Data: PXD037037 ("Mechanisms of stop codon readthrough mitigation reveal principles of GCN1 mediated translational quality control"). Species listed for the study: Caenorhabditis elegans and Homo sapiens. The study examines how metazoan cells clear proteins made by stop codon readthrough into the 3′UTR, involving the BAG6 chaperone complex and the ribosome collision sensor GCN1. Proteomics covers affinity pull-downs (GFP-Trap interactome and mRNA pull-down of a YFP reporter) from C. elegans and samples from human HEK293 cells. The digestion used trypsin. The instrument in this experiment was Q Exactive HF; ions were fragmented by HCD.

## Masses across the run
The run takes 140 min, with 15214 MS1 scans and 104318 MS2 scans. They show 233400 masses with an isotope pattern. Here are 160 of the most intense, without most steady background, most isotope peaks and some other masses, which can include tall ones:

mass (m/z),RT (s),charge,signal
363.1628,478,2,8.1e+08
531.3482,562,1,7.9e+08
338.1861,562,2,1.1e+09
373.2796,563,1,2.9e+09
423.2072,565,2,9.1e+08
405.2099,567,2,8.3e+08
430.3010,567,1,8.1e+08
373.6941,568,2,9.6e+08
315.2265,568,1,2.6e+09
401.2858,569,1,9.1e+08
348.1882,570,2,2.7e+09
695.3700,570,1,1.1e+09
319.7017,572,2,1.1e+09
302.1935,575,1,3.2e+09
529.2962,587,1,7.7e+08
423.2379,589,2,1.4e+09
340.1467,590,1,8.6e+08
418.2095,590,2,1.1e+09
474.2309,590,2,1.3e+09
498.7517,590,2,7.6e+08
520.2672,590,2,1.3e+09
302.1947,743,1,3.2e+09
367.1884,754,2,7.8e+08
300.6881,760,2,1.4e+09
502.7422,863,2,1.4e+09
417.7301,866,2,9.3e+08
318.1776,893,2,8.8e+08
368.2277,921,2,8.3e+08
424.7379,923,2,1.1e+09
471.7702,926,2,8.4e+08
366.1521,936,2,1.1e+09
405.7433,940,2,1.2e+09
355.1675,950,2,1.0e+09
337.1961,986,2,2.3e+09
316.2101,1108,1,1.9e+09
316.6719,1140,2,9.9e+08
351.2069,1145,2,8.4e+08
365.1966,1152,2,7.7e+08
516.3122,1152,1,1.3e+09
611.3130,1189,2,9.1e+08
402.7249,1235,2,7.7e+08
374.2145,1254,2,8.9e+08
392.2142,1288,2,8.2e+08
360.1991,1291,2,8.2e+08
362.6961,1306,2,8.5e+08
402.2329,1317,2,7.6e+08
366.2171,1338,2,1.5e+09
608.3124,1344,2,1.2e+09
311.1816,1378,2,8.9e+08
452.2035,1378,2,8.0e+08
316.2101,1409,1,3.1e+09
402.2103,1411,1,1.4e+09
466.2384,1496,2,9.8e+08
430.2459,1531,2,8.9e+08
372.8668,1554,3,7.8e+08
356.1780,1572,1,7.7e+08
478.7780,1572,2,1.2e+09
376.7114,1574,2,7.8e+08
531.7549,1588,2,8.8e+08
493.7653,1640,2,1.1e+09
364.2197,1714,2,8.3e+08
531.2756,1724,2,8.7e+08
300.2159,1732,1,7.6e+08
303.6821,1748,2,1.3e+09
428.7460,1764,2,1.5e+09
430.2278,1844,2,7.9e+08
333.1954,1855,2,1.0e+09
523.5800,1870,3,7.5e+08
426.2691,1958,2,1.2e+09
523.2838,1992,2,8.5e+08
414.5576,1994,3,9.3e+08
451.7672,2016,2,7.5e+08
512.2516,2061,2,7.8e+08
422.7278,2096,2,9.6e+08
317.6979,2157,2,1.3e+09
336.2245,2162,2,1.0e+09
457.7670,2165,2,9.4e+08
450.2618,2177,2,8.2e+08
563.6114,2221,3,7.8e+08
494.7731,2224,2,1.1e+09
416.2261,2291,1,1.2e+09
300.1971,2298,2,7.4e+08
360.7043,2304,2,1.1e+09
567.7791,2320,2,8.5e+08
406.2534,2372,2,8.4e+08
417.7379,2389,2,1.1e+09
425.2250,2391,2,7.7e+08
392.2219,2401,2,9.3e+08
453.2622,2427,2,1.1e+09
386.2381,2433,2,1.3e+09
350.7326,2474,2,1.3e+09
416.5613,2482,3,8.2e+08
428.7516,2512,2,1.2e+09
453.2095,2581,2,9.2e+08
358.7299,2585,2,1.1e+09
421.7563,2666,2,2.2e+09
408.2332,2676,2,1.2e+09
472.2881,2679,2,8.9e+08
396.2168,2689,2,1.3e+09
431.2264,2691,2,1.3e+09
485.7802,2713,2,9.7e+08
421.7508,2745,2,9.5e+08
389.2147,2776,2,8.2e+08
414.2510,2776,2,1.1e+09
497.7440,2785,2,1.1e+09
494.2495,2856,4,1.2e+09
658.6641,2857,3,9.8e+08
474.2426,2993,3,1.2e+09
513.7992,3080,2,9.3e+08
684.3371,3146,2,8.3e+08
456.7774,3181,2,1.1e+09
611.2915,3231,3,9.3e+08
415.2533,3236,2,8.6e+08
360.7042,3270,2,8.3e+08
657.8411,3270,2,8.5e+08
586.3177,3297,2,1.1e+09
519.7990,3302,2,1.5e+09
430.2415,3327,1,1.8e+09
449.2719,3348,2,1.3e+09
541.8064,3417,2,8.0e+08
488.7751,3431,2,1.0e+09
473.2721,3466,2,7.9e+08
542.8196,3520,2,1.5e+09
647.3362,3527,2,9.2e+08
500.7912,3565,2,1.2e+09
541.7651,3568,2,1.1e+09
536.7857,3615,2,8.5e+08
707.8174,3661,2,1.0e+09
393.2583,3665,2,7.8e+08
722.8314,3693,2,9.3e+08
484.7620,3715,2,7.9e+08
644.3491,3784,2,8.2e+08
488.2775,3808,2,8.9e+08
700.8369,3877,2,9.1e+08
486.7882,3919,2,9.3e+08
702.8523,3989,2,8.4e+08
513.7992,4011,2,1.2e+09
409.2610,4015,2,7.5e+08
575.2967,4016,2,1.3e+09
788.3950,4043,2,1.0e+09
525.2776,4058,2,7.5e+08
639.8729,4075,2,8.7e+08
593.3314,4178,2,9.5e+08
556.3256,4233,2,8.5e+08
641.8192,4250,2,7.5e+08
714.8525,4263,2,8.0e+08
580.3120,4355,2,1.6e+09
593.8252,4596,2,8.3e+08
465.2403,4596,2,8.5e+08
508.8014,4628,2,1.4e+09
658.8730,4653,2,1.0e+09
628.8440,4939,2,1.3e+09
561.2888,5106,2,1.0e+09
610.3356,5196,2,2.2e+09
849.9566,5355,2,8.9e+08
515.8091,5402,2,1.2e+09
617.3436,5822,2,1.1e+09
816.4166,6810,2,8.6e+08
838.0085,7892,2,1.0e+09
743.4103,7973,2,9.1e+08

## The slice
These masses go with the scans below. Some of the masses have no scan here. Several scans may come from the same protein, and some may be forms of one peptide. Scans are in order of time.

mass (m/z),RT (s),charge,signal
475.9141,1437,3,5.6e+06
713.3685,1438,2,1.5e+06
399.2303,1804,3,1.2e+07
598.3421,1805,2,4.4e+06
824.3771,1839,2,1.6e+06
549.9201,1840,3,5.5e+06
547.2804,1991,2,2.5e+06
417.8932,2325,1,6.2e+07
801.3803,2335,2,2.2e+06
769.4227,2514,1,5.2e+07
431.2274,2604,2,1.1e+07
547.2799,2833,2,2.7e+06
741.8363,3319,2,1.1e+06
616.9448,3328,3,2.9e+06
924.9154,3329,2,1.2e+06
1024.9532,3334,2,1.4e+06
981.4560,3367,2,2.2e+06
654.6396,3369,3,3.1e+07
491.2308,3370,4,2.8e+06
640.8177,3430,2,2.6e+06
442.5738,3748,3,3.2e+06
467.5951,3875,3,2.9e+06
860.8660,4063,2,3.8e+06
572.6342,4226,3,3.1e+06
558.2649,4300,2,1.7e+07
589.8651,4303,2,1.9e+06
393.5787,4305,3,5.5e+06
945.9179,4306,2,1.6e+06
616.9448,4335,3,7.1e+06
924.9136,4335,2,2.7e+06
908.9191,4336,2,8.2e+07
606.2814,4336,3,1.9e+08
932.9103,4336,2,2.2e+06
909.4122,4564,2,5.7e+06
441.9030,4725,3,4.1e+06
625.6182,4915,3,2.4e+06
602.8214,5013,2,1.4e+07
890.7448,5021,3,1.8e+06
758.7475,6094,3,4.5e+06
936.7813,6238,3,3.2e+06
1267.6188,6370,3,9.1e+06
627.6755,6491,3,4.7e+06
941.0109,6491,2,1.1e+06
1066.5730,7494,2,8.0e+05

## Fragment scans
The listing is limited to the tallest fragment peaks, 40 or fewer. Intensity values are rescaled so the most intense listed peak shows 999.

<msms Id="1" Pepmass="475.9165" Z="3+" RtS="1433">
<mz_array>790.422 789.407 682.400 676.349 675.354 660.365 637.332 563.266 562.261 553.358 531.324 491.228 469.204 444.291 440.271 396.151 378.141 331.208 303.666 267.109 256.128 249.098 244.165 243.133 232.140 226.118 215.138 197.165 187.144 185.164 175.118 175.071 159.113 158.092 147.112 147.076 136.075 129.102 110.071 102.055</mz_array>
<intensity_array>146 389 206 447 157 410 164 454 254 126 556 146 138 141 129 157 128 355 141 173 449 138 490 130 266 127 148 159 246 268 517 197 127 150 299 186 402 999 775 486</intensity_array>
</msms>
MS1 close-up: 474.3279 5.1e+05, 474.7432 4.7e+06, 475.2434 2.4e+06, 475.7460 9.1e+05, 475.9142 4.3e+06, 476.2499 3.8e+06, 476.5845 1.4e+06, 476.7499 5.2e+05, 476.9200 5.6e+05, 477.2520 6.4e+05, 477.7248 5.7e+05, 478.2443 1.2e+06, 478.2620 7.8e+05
Labelled peaks: 102.055 (immonium E); 110.071 (immonium H); 158.092 (y1-NH3); 175.118 (y1); 232.140 (y2); 331.208 (y3); 378.141 (int EEH-H2O); 396.151 (int EEH); 444.291 (y4); 531.324 (y5); 637.332 (b5); 660.365 (y6); 789.407 (y7)
Sequence: KLEEHEESLVGR
ID confidence: firm, 99%

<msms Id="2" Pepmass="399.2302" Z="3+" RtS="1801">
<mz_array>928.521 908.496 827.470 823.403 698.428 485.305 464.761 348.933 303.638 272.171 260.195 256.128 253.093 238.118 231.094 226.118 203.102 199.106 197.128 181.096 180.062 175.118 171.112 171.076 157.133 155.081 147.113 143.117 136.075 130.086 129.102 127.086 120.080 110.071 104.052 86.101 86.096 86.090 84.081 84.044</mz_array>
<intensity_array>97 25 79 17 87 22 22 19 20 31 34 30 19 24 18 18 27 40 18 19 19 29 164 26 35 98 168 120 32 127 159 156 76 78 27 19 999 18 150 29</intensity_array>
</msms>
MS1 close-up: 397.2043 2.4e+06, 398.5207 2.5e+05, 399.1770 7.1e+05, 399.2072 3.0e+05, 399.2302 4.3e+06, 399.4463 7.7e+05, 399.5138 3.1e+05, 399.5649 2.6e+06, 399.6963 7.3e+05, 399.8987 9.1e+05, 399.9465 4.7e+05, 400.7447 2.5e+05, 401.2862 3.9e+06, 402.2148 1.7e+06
Labelled peaks: 84.044 (immonium E-H2O); 84.081 (immonium K-NH3); 86.096 (immonium L/I); 127.086 (int GP-CO); 129.102 (y1-H2O); 130.086 (y1-NH3); 143.117 (a2); 147.113 (y1); 155.081 (int GP); 171.112 (b2); 181.096 (int PT-H2O); 199.106 (int PT); 203.102 (int TE-CO); 226.118 (int PQ); 231.094 (int TE); 238.118 (int GPT-H2O); 256.128 (int GPT); 260.195 (y2); 464.761 (y8++); 485.305 (y4); 698.428 (y6); 827.470 (y7); 928.521 (y8)
Sequence: LGPTEGRPQLK
ID confidence: firm, 99%

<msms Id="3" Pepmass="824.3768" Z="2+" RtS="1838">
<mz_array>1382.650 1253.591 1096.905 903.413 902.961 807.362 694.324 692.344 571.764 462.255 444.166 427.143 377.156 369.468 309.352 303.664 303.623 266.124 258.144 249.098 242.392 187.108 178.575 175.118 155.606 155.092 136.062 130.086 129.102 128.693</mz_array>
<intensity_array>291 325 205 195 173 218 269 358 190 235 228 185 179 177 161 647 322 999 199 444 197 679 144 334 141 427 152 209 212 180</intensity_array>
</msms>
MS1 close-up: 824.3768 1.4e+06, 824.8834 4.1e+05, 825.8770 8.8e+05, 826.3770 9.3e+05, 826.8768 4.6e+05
Labelled peaks: 129.102 (y1-H2O); 130.086 (y1-NH3); 249.098 (b2-NH3); 258.144 (y2-H2O); 266.124 (b2); 377.156 (b3-H2O); 462.255 (y3); 692.344 (y5); 694.324 (b6); 807.362 (y6); 1253.591 (y10); 1382.650 (y11)
Sequence: HQEGEIFDTEK(cm)EK
ID confidence: fair, 75%
Also possible: anything else (speculative, 25%)

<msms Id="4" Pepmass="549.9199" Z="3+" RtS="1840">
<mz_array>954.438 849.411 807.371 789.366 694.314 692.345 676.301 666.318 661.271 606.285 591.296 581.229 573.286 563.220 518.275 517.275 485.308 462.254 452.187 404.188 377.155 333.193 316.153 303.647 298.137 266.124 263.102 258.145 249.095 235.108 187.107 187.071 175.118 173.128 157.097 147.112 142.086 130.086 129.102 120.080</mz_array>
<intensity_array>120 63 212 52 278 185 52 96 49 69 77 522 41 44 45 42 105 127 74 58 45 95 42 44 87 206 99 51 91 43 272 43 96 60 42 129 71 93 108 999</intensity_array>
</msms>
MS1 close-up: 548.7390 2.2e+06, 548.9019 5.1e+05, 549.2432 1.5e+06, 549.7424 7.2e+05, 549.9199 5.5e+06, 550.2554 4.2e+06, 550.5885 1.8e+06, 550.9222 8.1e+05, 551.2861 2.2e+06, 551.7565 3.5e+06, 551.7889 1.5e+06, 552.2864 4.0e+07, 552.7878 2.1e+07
Labelled peaks: 120.080 (immonium F); 129.102 (y1-H2O); 130.086 (y1-NH3); 147.112 (y1); 187.071 (int EG); 235.108 (int FD-CO); 249.095 (b2-NH3); 258.145 (y2-H2O); 263.102 (int FD); 266.124 (b2); 377.155 (b3-H2O); 404.188 (y6++); 452.187 (b4); 462.254 (y3); 563.220 (b5-H2O); 573.286 (y4-H2O); 581.229 (b5); 591.296 (y4); 666.318 (a6); 676.301 (b6-H2O); 692.345 (y5); 694.314 (b6); 789.366 (y6-H2O); 807.371 (y6); 954.438 (y7)
Sequence: HQEGEIFDTEK(cm)EK
ID confidence: fair, 75%
Also possible: anything else (speculative, 25%)

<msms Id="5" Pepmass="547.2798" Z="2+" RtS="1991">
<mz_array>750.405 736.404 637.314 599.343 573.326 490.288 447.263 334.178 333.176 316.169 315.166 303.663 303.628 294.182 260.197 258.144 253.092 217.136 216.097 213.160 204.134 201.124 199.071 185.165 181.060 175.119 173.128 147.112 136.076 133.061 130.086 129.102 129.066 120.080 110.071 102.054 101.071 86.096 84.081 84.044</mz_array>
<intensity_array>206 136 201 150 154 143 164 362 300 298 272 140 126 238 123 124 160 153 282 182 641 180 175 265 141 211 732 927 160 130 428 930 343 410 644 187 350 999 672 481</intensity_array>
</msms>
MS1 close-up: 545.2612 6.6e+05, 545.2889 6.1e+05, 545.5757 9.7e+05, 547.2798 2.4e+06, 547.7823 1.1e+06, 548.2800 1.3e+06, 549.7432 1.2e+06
Labelled peaks: 84.044 (immonium E-H2O); 84.081 (immonium K-NH3); 86.096 (immonium L/I); 101.071 (immonium Q); 102.054 (immonium E); 129.102 (y1-H2O); 130.086 (y1-NH3); 147.112 (y1); 199.071 (b2-NH3); 216.097 (b2); 260.197 (y2); 490.288 (y4); 573.326 (y5-CH4SO); 750.405 (y6)
Sequence: TNQLM(ox)ETLK
ID confidence: firm, 99%

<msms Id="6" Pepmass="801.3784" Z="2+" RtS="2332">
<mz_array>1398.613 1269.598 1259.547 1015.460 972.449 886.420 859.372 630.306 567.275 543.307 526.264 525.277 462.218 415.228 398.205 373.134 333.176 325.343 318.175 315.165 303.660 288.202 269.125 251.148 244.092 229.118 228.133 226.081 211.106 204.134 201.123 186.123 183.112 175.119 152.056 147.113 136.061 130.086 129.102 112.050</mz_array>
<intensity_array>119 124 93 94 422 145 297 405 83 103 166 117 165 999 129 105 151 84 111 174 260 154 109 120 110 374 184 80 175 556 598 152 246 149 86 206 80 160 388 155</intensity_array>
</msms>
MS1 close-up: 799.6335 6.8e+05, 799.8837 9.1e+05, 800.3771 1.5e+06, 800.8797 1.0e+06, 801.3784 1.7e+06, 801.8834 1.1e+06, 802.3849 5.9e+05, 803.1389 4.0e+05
Labelled peaks: 129.102 (y1-H2O); 130.086 (y1-NH3); 147.113 (y1); 186.123 (y2-H2O); 204.134 (y2); 269.125 (b2-NH3); 315.165 (y3-H2O); 333.176 (y3); 462.218 (y4); 630.306 (y6); 859.372 (b7); 972.449 (b8); 1269.598 (b11); 1398.613 (b12)
Sequence: ERWGSNELPAEEGK
ID confidence: good, 90%

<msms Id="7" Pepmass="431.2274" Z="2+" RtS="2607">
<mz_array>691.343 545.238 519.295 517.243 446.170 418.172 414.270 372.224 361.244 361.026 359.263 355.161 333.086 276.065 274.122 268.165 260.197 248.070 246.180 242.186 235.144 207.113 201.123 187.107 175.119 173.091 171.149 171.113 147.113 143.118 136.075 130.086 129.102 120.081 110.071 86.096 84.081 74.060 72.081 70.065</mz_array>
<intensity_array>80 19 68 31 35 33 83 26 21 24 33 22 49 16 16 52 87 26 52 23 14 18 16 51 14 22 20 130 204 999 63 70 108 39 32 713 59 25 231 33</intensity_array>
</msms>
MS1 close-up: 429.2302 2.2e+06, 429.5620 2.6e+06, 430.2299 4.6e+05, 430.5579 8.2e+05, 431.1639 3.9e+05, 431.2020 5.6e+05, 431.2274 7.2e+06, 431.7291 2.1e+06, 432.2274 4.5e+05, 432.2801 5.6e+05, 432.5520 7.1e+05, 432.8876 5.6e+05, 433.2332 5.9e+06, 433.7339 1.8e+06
Labelled peaks: 72.081 (immonium V); 84.081 (immonium K-NH3); 86.096 (immonium L/I); 129.102 (y1-H2O); 130.086 (y1-NH3); 143.118 (a2); 147.113 (y1); 171.113 (b2); 246.180 (y2); 248.070 (int DC(cam)-CO); 274.122 (int C(cam)L); 276.065 (int DC(cam)); 333.086 (int GDC(cam)); 359.263 (y3); 446.170 (int LGDC(cam)); 519.295 (y4); 691.343 (y6)
Sequence: GLGDC(cam)LVK
ID confidence: firm, 99%

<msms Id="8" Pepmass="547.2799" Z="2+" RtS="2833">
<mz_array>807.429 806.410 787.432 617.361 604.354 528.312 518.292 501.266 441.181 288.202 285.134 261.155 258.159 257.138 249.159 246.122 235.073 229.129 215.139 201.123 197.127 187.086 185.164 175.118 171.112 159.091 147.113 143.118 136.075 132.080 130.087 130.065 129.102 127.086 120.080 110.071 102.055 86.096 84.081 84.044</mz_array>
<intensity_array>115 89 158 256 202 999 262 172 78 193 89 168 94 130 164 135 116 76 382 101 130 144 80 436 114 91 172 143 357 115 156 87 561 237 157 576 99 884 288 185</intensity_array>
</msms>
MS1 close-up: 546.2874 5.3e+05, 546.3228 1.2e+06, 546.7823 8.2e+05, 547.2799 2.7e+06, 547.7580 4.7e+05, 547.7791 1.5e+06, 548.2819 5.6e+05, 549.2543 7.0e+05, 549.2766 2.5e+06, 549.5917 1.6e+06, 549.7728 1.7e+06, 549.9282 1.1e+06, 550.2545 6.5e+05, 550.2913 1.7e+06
Labelled peaks: 84.044 (immonium E-H2O); 86.096 (immonium L/I); 102.055 (a1); 175.118 (y1); 215.139 (a2); 288.202 (y2); 501.266 (y4-NH3); 518.292 (y4); 617.361 (y5); 787.432 (y7-CH4SO)
Sequence: ELSM(ox)VTELR
ID confidence: firm, 99%

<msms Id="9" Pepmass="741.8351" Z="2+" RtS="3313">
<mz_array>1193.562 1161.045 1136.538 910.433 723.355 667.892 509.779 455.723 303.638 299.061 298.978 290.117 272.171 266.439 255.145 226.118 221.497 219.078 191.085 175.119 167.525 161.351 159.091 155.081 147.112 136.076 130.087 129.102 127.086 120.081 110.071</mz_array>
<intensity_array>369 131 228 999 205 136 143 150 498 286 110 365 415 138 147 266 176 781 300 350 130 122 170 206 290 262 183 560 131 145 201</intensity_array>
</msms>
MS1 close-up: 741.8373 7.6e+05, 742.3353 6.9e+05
Labelled peaks: 155.081 (b2-CH4SO); 159.091 (immonium W); 175.119 (y1); 191.085 (a2); 219.078 (b2); 226.118 (b3-CH4SO); 255.145 (y2-NH3); 272.171 (y2); 290.117 (b3); 455.723 (y7++); 910.433 (y7); 1136.538 (y9); 1193.562 (y10)
Sequence: M(ox)AAGPEPPEWEPR
ID confidence: firm, 99%

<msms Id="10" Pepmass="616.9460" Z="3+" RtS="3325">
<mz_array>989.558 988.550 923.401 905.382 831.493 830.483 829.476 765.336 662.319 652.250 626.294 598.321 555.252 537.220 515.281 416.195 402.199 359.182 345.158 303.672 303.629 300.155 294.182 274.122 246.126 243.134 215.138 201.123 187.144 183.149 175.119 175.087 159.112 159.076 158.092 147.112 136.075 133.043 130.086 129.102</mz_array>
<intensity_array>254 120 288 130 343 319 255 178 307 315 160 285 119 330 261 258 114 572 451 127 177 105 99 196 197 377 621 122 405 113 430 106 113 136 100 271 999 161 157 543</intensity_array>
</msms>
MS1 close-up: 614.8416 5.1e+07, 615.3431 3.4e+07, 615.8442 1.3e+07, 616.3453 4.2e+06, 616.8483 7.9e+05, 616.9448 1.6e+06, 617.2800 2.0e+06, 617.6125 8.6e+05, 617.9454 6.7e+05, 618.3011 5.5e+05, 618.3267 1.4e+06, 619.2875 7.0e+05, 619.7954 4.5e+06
Labelled peaks: 133.043 (immonium C(cam)); 136.075 (immonium Y); 158.092 (y1-NH3); 175.119 (y1); 359.182 (y2-H2O); 402.199 (b4); 515.281 (b5); 537.220 (y3); 598.321 (b6-CH4SO); 652.250 (y4); 662.319 (b6); 765.336 (y5); 905.382 (y7-H2O); 923.401 (y7)
Sequence: KGTDIM(ox)YTGTLDC(cam)W(ox)R
ID confidence: good, 90%

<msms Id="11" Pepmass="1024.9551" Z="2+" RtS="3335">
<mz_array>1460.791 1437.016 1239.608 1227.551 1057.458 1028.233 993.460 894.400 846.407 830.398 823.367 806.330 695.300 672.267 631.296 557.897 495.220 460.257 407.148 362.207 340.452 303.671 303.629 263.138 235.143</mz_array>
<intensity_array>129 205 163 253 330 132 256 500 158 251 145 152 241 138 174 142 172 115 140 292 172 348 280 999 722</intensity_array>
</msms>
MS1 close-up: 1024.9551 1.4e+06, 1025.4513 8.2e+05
Labelled peaks: 235.143 (a2); 263.138 (b2); 362.207 (b3); 495.220 (y4); 695.300 (y6); 806.330 (y7-NH3); 823.367 (y7); 830.398 (y8-CH4SO); 894.400 (y8); 993.460 (y9-CH4SO); 1057.458 (y9); 1227.551 (y11)
Sequence: VYVADNC(cam)GLYAQAEM(ox)SNK
ID confidence: good, 90%

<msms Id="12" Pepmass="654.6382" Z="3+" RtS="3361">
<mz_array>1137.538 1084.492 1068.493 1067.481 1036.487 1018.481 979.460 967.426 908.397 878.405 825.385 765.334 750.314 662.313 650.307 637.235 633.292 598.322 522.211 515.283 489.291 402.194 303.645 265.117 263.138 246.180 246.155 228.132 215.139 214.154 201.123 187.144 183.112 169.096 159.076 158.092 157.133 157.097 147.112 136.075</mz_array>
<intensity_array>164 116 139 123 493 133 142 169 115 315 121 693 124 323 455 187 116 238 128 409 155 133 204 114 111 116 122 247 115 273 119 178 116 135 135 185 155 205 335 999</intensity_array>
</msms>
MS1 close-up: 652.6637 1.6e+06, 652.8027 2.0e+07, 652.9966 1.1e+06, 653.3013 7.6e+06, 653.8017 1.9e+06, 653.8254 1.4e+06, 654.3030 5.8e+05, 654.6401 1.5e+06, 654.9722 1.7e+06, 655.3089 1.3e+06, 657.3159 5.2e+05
Compared with scan 10, this peptide measures about 113.08 Da heavier. The peaks in common include scan 10's b4, b5 and b6. Moved by the same mass: scan 10's y3 to 650.307 (y4 here), y4 to 765.334 (y5 here), y5 to 878.405 (y6 here), y7 to 1036.487 (y8 here).
Labelled peaks: 136.075 (immonium Y); 147.112 (y1); 159.076 (int GT); 169.096 (b2-NH3); 187.144 (int TL-CO); 215.139 (int TL); 265.117 (int YT); 402.194 (b4); 515.283 (b5); 633.292 (y4-NH3); 650.307 (y4); 662.313 (b6); 765.334 (y5); 825.385 (b7); 878.405 (y6); 908.397 (b15++); 979.460 (y7); 1018.481 (y8-H2O); 1036.487 (y8); 1067.481 (b10-NH3); 1068.493 (b10-NH3 M+1); 1084.492 (b10); 1137.538 (y9)
Sequence: KGTDIM(ox)YTGTLDC(cam)WR(cit)K
ID confidence: good, 90%

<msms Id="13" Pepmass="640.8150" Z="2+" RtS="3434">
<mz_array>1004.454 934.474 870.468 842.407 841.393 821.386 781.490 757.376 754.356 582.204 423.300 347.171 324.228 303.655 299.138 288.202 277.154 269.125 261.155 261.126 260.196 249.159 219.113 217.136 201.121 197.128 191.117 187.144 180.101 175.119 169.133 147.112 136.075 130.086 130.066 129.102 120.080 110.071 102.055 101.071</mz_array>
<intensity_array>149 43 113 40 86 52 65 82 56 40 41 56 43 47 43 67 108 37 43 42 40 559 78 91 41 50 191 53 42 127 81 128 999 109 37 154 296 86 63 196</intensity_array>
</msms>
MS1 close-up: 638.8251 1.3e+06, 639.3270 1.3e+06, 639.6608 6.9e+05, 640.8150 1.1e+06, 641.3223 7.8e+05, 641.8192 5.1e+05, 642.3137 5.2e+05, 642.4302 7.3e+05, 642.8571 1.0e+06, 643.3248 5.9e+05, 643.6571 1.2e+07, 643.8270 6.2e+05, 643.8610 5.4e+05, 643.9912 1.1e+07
Labelled peaks: 101.071 (immonium Q); 102.055 (immonium E); 120.080 (immonium F); 175.119 (y1); 191.117 (a2); 219.113 (b2); 288.202 (y2); 347.171 (b3); 821.386 (y6); 870.468 (y7-CH4SO); 934.474 (y7)
Sequence: AFQIM(ox)QEELR
ID confidence: firm, 99%

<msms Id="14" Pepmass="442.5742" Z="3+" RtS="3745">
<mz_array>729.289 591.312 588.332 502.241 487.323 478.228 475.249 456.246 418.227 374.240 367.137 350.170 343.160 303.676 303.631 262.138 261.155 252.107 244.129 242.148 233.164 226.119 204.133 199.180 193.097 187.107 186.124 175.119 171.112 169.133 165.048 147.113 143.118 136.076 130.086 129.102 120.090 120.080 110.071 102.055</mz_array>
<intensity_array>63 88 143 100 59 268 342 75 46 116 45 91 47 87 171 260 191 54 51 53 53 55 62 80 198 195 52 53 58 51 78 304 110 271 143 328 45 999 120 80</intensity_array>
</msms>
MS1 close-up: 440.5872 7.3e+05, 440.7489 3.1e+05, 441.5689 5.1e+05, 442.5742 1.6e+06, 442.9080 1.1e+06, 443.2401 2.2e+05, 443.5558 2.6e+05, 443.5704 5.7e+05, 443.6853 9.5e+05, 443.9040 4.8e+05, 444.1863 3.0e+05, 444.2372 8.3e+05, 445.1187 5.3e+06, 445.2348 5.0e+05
Labelled peaks: 120.080 (immonium F); 129.102 (y1-H2O); 130.086 (y1-NH3); 136.076 (immonium Y); 143.118 (int LG-CO); 147.113 (y1); 171.112 (int LG); 242.148 (int QI); 244.129 (y2-H2O); 262.138 (y2); 350.170 (b2); 374.240 (int IFL); 418.227 (y4); 475.249 (y5); 478.228 (b3); 588.332 (y6); 591.312 (b4)
Sequence: YK(cm)QIFLGGVDK
ID confidence: fair, 75%
Also possible: anything else (speculative, 25%)

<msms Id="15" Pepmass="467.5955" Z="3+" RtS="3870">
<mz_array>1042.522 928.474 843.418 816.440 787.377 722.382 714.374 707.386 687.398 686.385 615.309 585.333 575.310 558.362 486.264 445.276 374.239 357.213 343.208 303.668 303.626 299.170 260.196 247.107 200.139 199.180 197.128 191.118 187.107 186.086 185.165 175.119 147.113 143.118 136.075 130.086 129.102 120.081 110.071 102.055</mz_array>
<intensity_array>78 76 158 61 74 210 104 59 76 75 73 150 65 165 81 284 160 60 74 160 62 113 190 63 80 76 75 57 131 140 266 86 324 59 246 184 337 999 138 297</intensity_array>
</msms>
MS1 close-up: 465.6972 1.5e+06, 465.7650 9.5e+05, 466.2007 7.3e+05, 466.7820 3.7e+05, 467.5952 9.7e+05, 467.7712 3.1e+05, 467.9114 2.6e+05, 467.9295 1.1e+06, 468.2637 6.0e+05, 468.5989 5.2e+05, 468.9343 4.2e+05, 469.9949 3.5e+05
Labelled peaks: 102.055 (immonium E); 129.102 (y1-H2O); 130.086 (y1-NH3); 147.113 (y1); 187.107 (b2); 260.196 (y2); 299.170 (int LAN); 343.208 (b3); 357.213 (y3-NH3); 374.239 (y3); 445.276 (y4); 486.264 (int SRLE); 558.362 (y5); 585.333 (b5); 686.385 (a6); 687.398 (y6); 714.374 (b6); 816.440 (y7); 843.418 (b7)
Sequence: VSRLEEELANLK
ID confidence: firm, 99%

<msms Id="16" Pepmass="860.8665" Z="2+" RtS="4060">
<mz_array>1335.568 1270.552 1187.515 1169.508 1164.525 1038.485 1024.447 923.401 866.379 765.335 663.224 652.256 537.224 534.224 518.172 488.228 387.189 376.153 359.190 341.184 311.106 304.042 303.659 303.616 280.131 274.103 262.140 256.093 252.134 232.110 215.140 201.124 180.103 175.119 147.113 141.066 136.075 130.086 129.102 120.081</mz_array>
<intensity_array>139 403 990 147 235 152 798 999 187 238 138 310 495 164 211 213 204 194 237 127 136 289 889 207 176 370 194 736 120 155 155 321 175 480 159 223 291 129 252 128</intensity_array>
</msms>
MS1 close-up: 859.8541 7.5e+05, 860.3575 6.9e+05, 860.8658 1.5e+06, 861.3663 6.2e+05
Compared with scan 10, this peptide measures about 128.10 Da lighter. Recurring here: that scan's y1, y3, y4, y5 and y7. Shifted by that mass: that scan's b4 to 274.103 (b3 here), b5 to 387.189 (b4 here), b6 to 534.224 (b5 here).
Labelled peaks: 136.075 (immonium Y); 141.066 (b2-H2O); 175.119 (y1); 215.140 (int TL); 256.093 (b3-H2O); 274.103 (b3); 311.106 (int M(ox)Y); 359.190 (a4); 376.153 (int DIM(ox)); 387.189 (b4); 534.224 (b5); 537.224 (y3); 652.256 (y4); 765.335 (y5); 866.379 (y6); 923.401 (y7); 1024.447 (y8); 1169.508 (y9-H2O); 1187.515 (y9); 1270.552 (y10-CH4SO)
Sequence: GTDIM(ox)YTGTLDC(cam)W(ox)R
ID confidence: good, 90%

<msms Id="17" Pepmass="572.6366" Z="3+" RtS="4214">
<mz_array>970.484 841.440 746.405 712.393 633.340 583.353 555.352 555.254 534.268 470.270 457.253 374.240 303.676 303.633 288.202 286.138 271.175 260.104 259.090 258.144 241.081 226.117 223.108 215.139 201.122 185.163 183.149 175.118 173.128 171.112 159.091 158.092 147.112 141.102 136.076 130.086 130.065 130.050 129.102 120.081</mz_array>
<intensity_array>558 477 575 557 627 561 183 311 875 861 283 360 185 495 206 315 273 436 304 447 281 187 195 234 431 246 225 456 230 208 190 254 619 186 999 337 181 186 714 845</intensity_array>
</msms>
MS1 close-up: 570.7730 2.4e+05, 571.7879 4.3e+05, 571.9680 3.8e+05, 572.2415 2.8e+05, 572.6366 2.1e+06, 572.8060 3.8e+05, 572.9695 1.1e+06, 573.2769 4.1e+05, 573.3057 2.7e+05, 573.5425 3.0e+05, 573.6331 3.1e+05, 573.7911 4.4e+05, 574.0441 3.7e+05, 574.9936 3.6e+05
Labelled peaks: 129.102 (y1-H2O); 130.086 (y1-NH3); 147.112 (y1); 258.144 (y2-NH3); 374.240 (y3); 470.270 (b4); 534.268 (y4); 583.353 (b5); 633.340 (y5); 712.393 (b6); 841.440 (b7); 970.484 (b8)
Sequence: RIAELEEELVC(cam)VQK
ID confidence: firm, 99%

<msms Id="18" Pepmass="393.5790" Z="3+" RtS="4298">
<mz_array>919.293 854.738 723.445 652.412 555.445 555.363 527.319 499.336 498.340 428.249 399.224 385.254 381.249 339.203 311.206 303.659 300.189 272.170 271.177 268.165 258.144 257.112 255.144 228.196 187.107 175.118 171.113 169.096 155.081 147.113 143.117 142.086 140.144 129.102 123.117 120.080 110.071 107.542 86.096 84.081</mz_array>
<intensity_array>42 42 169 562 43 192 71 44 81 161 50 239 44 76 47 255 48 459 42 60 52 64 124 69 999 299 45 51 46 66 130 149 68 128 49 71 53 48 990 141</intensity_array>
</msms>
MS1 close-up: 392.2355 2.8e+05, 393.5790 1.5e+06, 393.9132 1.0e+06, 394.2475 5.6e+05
Labelled peaks: 84.081 (immonium K-NH3); 86.096 (immonium L/I); 143.117 (int GI-CO); 155.081 (int PG); 169.096 (int AP); 171.113 (int GI); 175.118 (y1); 255.144 (y2-NH3); 268.165 (int PGI); 272.170 (y2); 300.189 (a3); 339.203 (int APGI); 381.249 (int PGII); 385.254 (y3); 428.249 (int EVKA); 498.340 (y4); 527.319 (b5); 555.363 (y5); 652.412 (y6); 723.445 (y7)
Sequence: VEVKAPGIIPR
ID confidence: firm, 99%

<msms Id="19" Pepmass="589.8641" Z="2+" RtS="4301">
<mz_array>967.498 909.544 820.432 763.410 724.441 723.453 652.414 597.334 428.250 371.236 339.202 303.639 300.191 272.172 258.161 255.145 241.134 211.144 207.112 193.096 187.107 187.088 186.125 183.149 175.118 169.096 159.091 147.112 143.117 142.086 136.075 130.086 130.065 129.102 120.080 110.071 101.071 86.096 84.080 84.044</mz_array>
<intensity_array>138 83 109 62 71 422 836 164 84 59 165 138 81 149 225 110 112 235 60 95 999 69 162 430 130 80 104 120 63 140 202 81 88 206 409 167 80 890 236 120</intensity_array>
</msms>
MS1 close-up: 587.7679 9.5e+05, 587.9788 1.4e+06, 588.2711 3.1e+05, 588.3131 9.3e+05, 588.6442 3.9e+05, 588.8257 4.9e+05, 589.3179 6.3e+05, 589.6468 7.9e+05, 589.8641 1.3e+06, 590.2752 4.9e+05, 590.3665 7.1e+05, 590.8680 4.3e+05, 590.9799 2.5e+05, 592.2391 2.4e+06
The same neutral mass as scan 18, in a different charge state and at about the same time. Shared peaks include that scan's y1, y2, y6 and y7.
Labelled peaks: 84.044 (immonium E-H2O); 84.080 (immonium K-NH3); 86.096 (immonium L/I); 175.118 (y1); 255.145 (y2-NH3); 272.172 (y2); 300.191 (a3); 339.202 (int APGI); 428.250 (int EVKA); 652.414 (y6); 723.453 (y7)
Sequence: VEVKAPGIIPR
ID confidence: good, 90%

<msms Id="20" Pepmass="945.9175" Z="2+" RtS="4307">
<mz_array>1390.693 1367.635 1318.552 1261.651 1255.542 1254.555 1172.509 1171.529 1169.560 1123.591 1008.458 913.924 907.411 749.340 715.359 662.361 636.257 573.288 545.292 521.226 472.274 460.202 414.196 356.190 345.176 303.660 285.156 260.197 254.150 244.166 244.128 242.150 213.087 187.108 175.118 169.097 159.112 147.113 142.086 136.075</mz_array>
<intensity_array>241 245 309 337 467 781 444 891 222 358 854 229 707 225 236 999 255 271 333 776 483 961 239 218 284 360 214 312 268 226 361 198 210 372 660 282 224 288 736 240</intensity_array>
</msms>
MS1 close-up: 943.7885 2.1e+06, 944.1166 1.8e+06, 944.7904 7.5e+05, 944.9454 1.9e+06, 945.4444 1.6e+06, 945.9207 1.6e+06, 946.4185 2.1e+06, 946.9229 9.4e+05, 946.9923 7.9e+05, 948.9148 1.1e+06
Labelled peaks: 136.075 (immonium Y); 159.112 (a1); 175.118 (y1); 244.128 (b2); 345.176 (b3); 460.202 (b4); 521.226 (y3); 545.292 (a5); 573.288 (b5); 636.257 (y4); 749.340 (y5); 907.411 (y7); 913.924 (parent-CH4SO++); 1008.458 (y8); 1171.529 (y9); 1254.555 (y10-CH4SO); 1318.552 (y10); 1367.635 (y11-CH4SO)
Sequence: K(cm)GTDIM(ox)YTGTLDC(cam)WR
ID confidence: fair, 75%
Also possible: anything else (speculative, 25%)

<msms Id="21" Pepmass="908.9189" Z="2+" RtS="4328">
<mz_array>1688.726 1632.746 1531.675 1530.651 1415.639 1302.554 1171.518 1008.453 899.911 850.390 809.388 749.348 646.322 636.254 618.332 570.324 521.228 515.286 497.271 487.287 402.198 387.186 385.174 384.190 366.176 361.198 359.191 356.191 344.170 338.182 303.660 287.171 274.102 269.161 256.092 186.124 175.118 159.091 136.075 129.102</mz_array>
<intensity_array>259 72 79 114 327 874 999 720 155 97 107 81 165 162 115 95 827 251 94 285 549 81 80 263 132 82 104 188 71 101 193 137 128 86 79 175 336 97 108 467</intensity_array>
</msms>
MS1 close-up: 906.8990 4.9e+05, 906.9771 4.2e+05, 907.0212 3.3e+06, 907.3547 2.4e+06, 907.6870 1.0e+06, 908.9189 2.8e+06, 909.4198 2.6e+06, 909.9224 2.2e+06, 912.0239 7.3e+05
Relative to scan 10, this peptide measures about 31.99 Da lighter. Recurring here: that scan's b4, b5 and y1.
Labelled peaks: 136.075 (immonium Y); 159.091 (immonium W); 175.118 (y1); 186.124 (b2); 256.092 (int GTD-H2O); 269.161 (b3-H2O); 274.102 (int GTD); 287.171 (b3); 344.170 (y2-NH3); 361.198 (y2); 384.190 (b4-H2O); 385.174 (b4-NH3); 387.186 (int GTDI); 402.198 (b4); 487.287 (a5); 497.271 (b5-H2O); 515.286 (b5); 521.228 (y3); 636.254 (y4); 646.322 (b6); 809.388 (b7); 850.390 (y6); 899.911 (parent-H2O++); 1008.453 (y8); 1171.518 (y9); 1302.554 (y10); 1415.639 (y11); 1688.726 (y14)
Sequence: KGTDIMYTGTLDC(cam)WR
ID confidence: firm, 99%

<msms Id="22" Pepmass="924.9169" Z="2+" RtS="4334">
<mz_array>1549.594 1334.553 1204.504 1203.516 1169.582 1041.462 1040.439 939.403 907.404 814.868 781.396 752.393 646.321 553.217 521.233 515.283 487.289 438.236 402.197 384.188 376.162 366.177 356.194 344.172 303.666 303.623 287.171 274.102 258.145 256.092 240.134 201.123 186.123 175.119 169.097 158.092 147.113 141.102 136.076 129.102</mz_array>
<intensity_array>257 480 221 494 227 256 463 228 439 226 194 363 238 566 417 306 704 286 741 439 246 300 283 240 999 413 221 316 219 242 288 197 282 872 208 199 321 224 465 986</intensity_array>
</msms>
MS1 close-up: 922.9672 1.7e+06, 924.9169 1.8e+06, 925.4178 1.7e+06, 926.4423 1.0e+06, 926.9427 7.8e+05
Against scan 21, the neutral mass is about 32.00 Da heavier. Shared peaks include that scan's b2, b3, b4, b5, b6 and y1. Moved by the same mass: that scan's y3 to 553.217, y8 to 1040.439, y9 to 1203.516, y10 to 1334.553.
Labelled peaks: 136.076 (immonium Y); 158.092 (y1-NH3); 169.097 (b2-NH3); 175.119 (y1); 186.123 (b2); 256.092 (int GTD-H2O); 274.102 (int GTD); 287.171 (b3); 376.162 (y2-NH3); 384.188 (b4-H2O); 402.197 (b4); 487.289 (a5); 515.283 (b5); 553.217 (y3); 646.321 (b6); 939.403 (y7); 1040.439 (y8); 1203.516 (y9); 1334.553 (y10)
Sequence: KGTDIMYTGTLDC(cam)W(diox)R
ID confidence: good, 85%
Also possible: anything else (speculative, 15%)

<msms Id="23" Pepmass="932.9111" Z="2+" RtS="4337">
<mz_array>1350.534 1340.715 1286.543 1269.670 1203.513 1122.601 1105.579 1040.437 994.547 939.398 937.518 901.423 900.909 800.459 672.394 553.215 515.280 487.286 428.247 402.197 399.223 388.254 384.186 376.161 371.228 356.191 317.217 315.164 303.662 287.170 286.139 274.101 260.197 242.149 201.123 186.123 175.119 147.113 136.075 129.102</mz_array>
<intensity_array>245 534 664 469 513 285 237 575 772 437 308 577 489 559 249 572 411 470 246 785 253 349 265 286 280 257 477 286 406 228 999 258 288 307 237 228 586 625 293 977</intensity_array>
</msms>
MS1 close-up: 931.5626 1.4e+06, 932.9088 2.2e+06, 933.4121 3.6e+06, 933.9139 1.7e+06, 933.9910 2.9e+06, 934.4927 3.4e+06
Relative to scan 22, the neutral mass is about 15.99 Da heavier. Recurring here: scan 22's b3, b4, b5, y1, y3, y7, y8 and y9. Shifted by that mass: scan 22's y10 to 1350.534.
Labelled peaks: 136.075 (immonium Y); 175.119 (y1); 186.123 (b2); 274.101 (int GTD); 287.170 (b3); 376.161 (y2-NH3); 384.186 (b4-H2O); 402.197 (b4); 487.286 (a5); 515.280 (b5); 553.215 (y3); 900.909 (parent-CH4SO++); 939.398 (y7); 1040.437 (y8); 1203.513 (y9); 1286.543 (y10-CH4SO); 1350.534 (y10)
Sequence: KGTDIM(ox)YTGTLDC(cam)W(diox)R
ID confidence: good, 90%

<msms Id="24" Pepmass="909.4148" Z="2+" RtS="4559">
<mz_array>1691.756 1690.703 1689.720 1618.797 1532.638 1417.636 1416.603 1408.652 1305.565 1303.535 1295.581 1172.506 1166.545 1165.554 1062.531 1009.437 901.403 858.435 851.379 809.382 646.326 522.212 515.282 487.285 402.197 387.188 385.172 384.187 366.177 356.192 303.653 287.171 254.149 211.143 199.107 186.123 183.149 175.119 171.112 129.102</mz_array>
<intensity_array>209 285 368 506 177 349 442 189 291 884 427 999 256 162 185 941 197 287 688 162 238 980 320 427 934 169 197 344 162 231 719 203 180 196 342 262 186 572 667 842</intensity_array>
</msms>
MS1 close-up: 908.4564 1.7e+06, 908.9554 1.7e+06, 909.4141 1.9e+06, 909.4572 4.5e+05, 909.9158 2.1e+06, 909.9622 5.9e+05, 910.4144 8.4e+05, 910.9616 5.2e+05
Labelled peaks: none
Sequence: none found

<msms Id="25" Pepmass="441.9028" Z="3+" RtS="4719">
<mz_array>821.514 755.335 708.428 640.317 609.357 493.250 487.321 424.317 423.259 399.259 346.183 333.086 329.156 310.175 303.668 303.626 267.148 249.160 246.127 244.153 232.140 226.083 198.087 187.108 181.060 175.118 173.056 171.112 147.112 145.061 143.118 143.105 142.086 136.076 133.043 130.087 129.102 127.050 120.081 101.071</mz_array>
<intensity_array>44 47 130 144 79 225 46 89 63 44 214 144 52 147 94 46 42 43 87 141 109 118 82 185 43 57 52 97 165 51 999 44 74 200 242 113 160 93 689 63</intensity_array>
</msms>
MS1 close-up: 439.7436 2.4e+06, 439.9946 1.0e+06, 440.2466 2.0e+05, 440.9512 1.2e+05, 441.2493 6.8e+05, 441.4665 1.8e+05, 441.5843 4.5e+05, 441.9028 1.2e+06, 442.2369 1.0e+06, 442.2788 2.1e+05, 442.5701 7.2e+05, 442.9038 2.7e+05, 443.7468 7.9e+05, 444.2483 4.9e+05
Relative to scan 7, this peptide measures about 462.25 Da heavier. The peaks in common include scan 7's b2 and y1. Shifted by that mass: scan 7's y2 to 708.428 (y5 here), y3 to 821.514 (y6 here).
Labelled peaks: 129.102 (y1-H2O); 130.087 (y1-NH3); 133.043 (immonium C(cam)); 136.076 (immonium Y); 143.118 (a2); 147.112 (y1); 171.112 (b2); 310.175 (y2); 333.086 (int GDC(cam)); 399.259 (int LVK(cm)); 423.259 (y3); 609.357 (y4); 708.428 (y5); 821.514 (y6)
Sequence: GLGDC(cam)LVK(cm)IYK
ID confidence: fair, 75%
Also possible: anything else (speculative, 25%)

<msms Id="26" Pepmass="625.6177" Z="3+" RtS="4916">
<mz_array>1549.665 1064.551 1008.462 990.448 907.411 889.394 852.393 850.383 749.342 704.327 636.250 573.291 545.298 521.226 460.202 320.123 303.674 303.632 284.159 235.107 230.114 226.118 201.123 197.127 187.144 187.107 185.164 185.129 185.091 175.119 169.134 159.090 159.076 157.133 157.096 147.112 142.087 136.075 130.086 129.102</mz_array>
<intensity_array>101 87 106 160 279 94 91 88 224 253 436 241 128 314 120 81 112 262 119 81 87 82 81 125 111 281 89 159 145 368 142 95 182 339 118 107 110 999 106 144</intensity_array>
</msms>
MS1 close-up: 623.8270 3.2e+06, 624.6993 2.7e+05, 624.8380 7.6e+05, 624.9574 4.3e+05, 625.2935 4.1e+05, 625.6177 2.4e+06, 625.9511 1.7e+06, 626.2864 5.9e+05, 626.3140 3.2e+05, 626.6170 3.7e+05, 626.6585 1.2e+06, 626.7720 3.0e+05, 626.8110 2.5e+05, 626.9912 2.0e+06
Compared with scan 21, the neutral mass is about 58.01 Da heavier. Recurring here: that scan's y1, y3, y4, y6 and y8. Shifted by that mass: scan 21's b4 to 460.202, b5 to 573.291, b6 to 704.327.
Labelled peaks: 136.075 (immonium Y); 159.076 (int GT); 159.090 (immonium W); 175.119 (y1); 226.118 (b2-H2O); 460.202 (b4); 521.226 (y3); 573.291 (b5); 636.250 (y4); 704.327 (b6); 749.342 (y5); 850.383 (y6); 889.394 (y7-H2O); 907.411 (y7); 990.448 (y8-H2O); 1008.462 (y8)
Sequence: K(cm)GTDIMYTGTLDC(cam)WR
ID confidence: fair, 70%
Also possible: anything else (speculative, 30%)

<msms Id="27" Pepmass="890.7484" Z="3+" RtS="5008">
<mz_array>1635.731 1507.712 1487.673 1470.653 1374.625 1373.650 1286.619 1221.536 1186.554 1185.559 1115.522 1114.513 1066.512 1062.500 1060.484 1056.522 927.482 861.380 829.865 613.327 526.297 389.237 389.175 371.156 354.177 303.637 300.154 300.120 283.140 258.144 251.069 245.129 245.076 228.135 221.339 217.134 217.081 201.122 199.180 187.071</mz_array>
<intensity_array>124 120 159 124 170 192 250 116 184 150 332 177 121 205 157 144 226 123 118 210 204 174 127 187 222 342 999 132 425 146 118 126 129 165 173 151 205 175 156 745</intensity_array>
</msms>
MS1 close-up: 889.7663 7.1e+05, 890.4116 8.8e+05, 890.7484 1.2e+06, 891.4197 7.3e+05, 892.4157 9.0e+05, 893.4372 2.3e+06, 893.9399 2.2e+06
Labelled peaks: 187.071 (b2); 201.122 (int LS); 217.081 (int SE); 258.144 (y2-H2O); 300.154 (b3); 389.237 (y3); 526.297 (y4); 613.327 (y5); 861.380 (y15++); 927.482 (y8); 1056.522 (y9); 1185.559 (y10); 1186.554 (y10 M+1); 1286.619 (y11); 1373.650 (y12); 1470.653 (y13-NH3); 1487.673 (y13)
Sequence: DALLSETAFSM(ox)NSTEENSLSHLEK isolated at M+1
ID confidence: firm, 99%

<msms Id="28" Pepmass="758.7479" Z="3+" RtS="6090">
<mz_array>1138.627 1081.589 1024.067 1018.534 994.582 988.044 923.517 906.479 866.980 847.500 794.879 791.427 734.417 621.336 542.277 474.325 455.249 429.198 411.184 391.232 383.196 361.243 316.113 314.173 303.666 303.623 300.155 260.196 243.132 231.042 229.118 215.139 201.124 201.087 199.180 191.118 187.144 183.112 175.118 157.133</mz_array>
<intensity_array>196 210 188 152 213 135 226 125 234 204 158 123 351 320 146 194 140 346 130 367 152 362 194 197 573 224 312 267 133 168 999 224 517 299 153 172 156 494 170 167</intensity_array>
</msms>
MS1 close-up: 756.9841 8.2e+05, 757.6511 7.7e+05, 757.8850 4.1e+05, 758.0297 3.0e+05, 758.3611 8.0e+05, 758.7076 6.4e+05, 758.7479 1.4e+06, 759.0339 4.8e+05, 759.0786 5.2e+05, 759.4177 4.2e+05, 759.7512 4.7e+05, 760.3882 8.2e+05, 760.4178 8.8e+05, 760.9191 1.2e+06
Labelled peaks: 201.124 (a2); 229.118 (b2); 260.196 (y2); 300.155 (b3); 316.113 (int DAE); 361.243 (y3); 411.184 (b4-H2O); 429.198 (b4); 474.325 (y4); 542.277 (b5); 866.980 (y14++); 923.517 (y15++); 988.044 (y16++)
Sequence: LDAELIQYREDLNQVITIK
ID confidence: good, 90%

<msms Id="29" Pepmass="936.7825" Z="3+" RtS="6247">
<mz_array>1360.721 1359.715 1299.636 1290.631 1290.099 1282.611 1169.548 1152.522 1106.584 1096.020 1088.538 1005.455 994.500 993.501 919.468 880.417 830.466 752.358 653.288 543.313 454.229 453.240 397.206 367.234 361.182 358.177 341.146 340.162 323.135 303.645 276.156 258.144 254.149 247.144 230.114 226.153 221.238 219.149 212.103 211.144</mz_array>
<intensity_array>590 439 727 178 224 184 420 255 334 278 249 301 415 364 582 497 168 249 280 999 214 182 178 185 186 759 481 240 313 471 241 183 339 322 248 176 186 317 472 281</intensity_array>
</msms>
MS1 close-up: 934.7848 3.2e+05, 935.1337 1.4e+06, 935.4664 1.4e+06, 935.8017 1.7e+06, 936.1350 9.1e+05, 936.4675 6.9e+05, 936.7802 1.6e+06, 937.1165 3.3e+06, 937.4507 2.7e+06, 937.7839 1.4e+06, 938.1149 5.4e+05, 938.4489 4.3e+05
Labelled peaks: 219.149 (a2); 247.144 (b2); 258.144 (y2-H2O); 276.156 (y2); 323.135 (int PNE-H2O); 341.146 (int PNE); 358.177 (int PLM(ox)); 397.206 (int PAVE); 543.313 (y5); 830.466 (y8); 1005.455 (b9); 1088.538 (y10); 1152.522 (b10); 1282.611 (y12-NH3); 1299.636 (y12)
Sequence: VFLEDTGQDFPLM(ox)PNEESSLPAVEK
ID confidence: good, 90%

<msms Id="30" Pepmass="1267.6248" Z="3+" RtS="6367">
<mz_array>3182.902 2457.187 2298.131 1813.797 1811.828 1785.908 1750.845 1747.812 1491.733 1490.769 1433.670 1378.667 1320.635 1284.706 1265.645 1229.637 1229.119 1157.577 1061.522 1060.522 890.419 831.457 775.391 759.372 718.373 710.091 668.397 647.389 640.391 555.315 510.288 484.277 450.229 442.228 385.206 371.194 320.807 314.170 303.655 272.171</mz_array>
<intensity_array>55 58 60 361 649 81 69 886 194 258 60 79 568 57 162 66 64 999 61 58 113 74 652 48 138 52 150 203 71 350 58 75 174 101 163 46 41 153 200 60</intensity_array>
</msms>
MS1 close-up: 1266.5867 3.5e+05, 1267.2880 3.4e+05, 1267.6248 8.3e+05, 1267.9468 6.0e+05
Labelled peaks: 314.170 (b3); 371.194 (b4); 484.277 (b5); 555.315 (b6); 1229.637 (b14); 1320.635 (y25++)
Sequence: AEIGIAMGSGTAVAKTASEM(ox)VLADDNFSTIVAAVEEGR isolated at M+3
ID confidence: speculative, 35%
Also possible: AEIGIAM(ox)GSGTAVAKTASEMVLADDNFSTIVAAVEEGR isolated at M+3 (speculative, 15%); anything else (tentative, 50%)

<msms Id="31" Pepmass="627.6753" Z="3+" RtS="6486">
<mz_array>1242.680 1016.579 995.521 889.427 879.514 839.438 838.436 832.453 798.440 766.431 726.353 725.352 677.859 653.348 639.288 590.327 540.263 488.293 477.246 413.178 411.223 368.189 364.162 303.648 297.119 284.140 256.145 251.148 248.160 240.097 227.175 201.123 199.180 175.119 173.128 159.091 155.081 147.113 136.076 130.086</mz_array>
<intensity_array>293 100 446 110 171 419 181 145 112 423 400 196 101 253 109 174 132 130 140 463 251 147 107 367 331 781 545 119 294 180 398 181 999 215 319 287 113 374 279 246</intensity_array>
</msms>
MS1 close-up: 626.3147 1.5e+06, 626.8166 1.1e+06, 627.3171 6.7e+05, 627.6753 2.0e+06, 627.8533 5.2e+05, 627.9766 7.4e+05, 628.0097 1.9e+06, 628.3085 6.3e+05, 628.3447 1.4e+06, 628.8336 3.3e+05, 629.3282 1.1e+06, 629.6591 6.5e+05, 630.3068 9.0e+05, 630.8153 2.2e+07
Labelled peaks: 130.086 (y1-NH3); 136.076 (immonium Y); 147.113 (y1); 159.091 (immonium W); 199.180 (a2); 227.175 (b2); 248.160 (y2); 251.148 (int HL); 256.145 (int PW-CO); 284.140 (int PW); 364.162 (int PEH); 411.223 (y3); 413.178 (int PWE); 477.246 (int PEHL); 540.263 (y4); 590.327 (int PEHLI); 653.348 (y5); 766.431 (y6); 879.514 (y7); 1016.579 (y8); 1242.680 (y10)
Sequence: ILPWEPEHLILEYTK
ID confidence: firm, 99%

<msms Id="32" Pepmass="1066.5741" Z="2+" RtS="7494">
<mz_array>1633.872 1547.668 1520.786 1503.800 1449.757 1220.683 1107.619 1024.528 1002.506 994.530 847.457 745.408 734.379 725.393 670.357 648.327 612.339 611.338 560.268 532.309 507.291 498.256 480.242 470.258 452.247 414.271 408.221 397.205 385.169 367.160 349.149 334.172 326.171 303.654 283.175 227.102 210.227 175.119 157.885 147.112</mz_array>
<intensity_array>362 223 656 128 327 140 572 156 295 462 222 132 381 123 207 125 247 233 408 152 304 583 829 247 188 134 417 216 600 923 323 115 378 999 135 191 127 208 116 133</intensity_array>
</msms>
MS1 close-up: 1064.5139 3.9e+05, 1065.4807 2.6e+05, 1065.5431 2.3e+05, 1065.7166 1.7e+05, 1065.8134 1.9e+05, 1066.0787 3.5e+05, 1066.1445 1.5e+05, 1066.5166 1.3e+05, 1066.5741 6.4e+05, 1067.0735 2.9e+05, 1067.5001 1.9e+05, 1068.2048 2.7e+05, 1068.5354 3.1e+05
Labelled peaks: 147.112 (y1); 397.205 (y3); 480.242 (y4-H2O); 498.256 (y4); 611.338 (y5); 612.339 (y5 M+1); 1220.683 (b11); 1520.786 (b13); 1633.872 (b14)
Sequence: FIDVGGYKLLNNWLTYSK isolated at M+1
ID confidence: speculative, 30%
Also possible: anything else (fair, 70%)

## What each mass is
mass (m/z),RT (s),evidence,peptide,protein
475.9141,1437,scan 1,KLEEHEESLVGR,GOLGB1
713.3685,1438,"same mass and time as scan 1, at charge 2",KLEEHEESLVGR,GOLGB1
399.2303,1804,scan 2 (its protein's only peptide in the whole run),LGPTEGRPQLK,MRPS12 (rests on one peptide)
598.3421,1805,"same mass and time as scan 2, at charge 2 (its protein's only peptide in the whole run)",LGPTEGRPQLK,MRPS12 (rests on one peptide)
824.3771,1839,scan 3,HQEGEIFDTEK(cm)EK (uncertain),"RPL6, if the peptide is right"
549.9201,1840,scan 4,HQEGEIFDTEK(cm)EK (uncertain),"RPL6, if the peptide is right"
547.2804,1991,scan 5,TNQLM(ox)ETLK,GOLGB1
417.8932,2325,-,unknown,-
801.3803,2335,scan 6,ERWGSNELPAEEGK,ATP2A2
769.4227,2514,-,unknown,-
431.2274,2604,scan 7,GLGDC(cam)LVK,SLC25A5 (or a close relative)
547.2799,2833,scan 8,ELSM(ox)VTELR,GOLGB1
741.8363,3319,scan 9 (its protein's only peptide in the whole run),M(ox)AAGPEPPEWEPR,RNF187 (rests on one peptide)
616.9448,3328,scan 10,KGTDIM(ox)YTGTLDC(cam)W(ox)R,SLC25A5
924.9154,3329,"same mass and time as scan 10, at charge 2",KGTDIM(ox)YTGTLDC(cam)W(ox)R,SLC25A5
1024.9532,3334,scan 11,VYVADNC(cam)GLYAQAEM(ox)SNK,MRM3
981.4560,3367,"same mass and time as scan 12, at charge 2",KGTDIM(ox)YTGTLDC(cam)WR(cit)K,SLC25A5
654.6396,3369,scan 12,KGTDIM(ox)YTGTLDC(cam)WR(cit)K,SLC25A5
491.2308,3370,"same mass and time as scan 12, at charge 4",KGTDIM(ox)YTGTLDC(cam)WR(cit)K,SLC25A5
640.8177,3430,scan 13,AFQIM(ox)QEELR,GOLGB1
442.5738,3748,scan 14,YK(cm)QIFLGGVDK (uncertain),"SLC25A5 (or a close relative), if the peptide is right"
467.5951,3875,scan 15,VSRLEEELANLK,GOLGB1
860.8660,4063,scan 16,GTDIM(ox)YTGTLDC(cam)W(ox)R,SLC25A5
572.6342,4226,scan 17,RIAELEEELVC(cam)VQK,GOLGB1
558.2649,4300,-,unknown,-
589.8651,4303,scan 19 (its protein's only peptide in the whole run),VEVKAPGIIPR,atp-1 (rests on one peptide)
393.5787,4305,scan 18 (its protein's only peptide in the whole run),VEVKAPGIIPR,atp-1 (rests on one peptide)
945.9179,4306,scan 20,K(cm)GTDIM(ox)YTGTLDC(cam)WR (uncertain),"SLC25A5, if the peptide is right"
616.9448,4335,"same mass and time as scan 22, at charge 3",KGTDIMYTGTLDC(cam)W(diox)R,SLC25A5
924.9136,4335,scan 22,KGTDIMYTGTLDC(cam)W(diox)R,SLC25A5
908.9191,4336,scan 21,KGTDIMYTGTLDC(cam)WR,SLC25A5
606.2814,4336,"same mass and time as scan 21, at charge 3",KGTDIMYTGTLDC(cam)WR,SLC25A5
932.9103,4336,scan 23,KGTDIM(ox)YTGTLDC(cam)W(diox)R,SLC25A5
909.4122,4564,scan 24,unknown,-
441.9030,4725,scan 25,GLGDC(cam)LVK(cm)IYK (uncertain),"SLC25A5, if the peptide is right"
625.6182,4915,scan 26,K(cm)GTDIMYTGTLDC(cam)WR (uncertain),"SLC25A5, if the peptide is right"
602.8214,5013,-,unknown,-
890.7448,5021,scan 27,DALLSETAFSM(ox)NSTEENSLSHLEK isolated at M+1,GOLGB1
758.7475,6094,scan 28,LDAELIQYREDLNQVITIK,GOLGB1
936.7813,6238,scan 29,VFLEDTGQDFPLM(ox)PNEESSLPAVEK,GOLGB1
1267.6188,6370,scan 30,AEIGIAMGSGTAVAKTASEM(ox)VLADDNFSTIVAAVEEGR isolated at M+3 (only a guess),"ATP2A2 (or a close relative), if the peptide is right"
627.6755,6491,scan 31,ILPWEPEHLILEYTK,MIGA1
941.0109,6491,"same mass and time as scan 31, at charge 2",ILPWEPEHLILEYTK,MIGA1
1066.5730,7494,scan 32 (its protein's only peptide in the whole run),FIDVGGYKLLNNWLTYSK isolated at M+1 (only a guess),"PPP1R10, if the peptide is right (rests on one peptide)"

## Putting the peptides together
- Scans 1, 5, 8, 13, 15, 17, 27, 28 and 29: 9 peptides of Golgin subfamily B member 1 (GOLGB1, Q14789, Homo sapiens). These scans cover residues 260-271, 613-637, 755-763, 1009-1020, 2438-2446, 2529-2547, 2654-2667, 2782-2805 and 2930-2939 of its 3259 residues.
- Scans 7, 10, 12, 16, 21, 22 and 23: 4 peptides of ADP/ATP translocase 2 (SLC25A5, P05141, Homo sapiens). These scans cover residues 156-163 and 245-260 of its 298 residues. 1 of the peptides could also come from a close relative. Scans 14, 20, 25 and 26 may belong here too.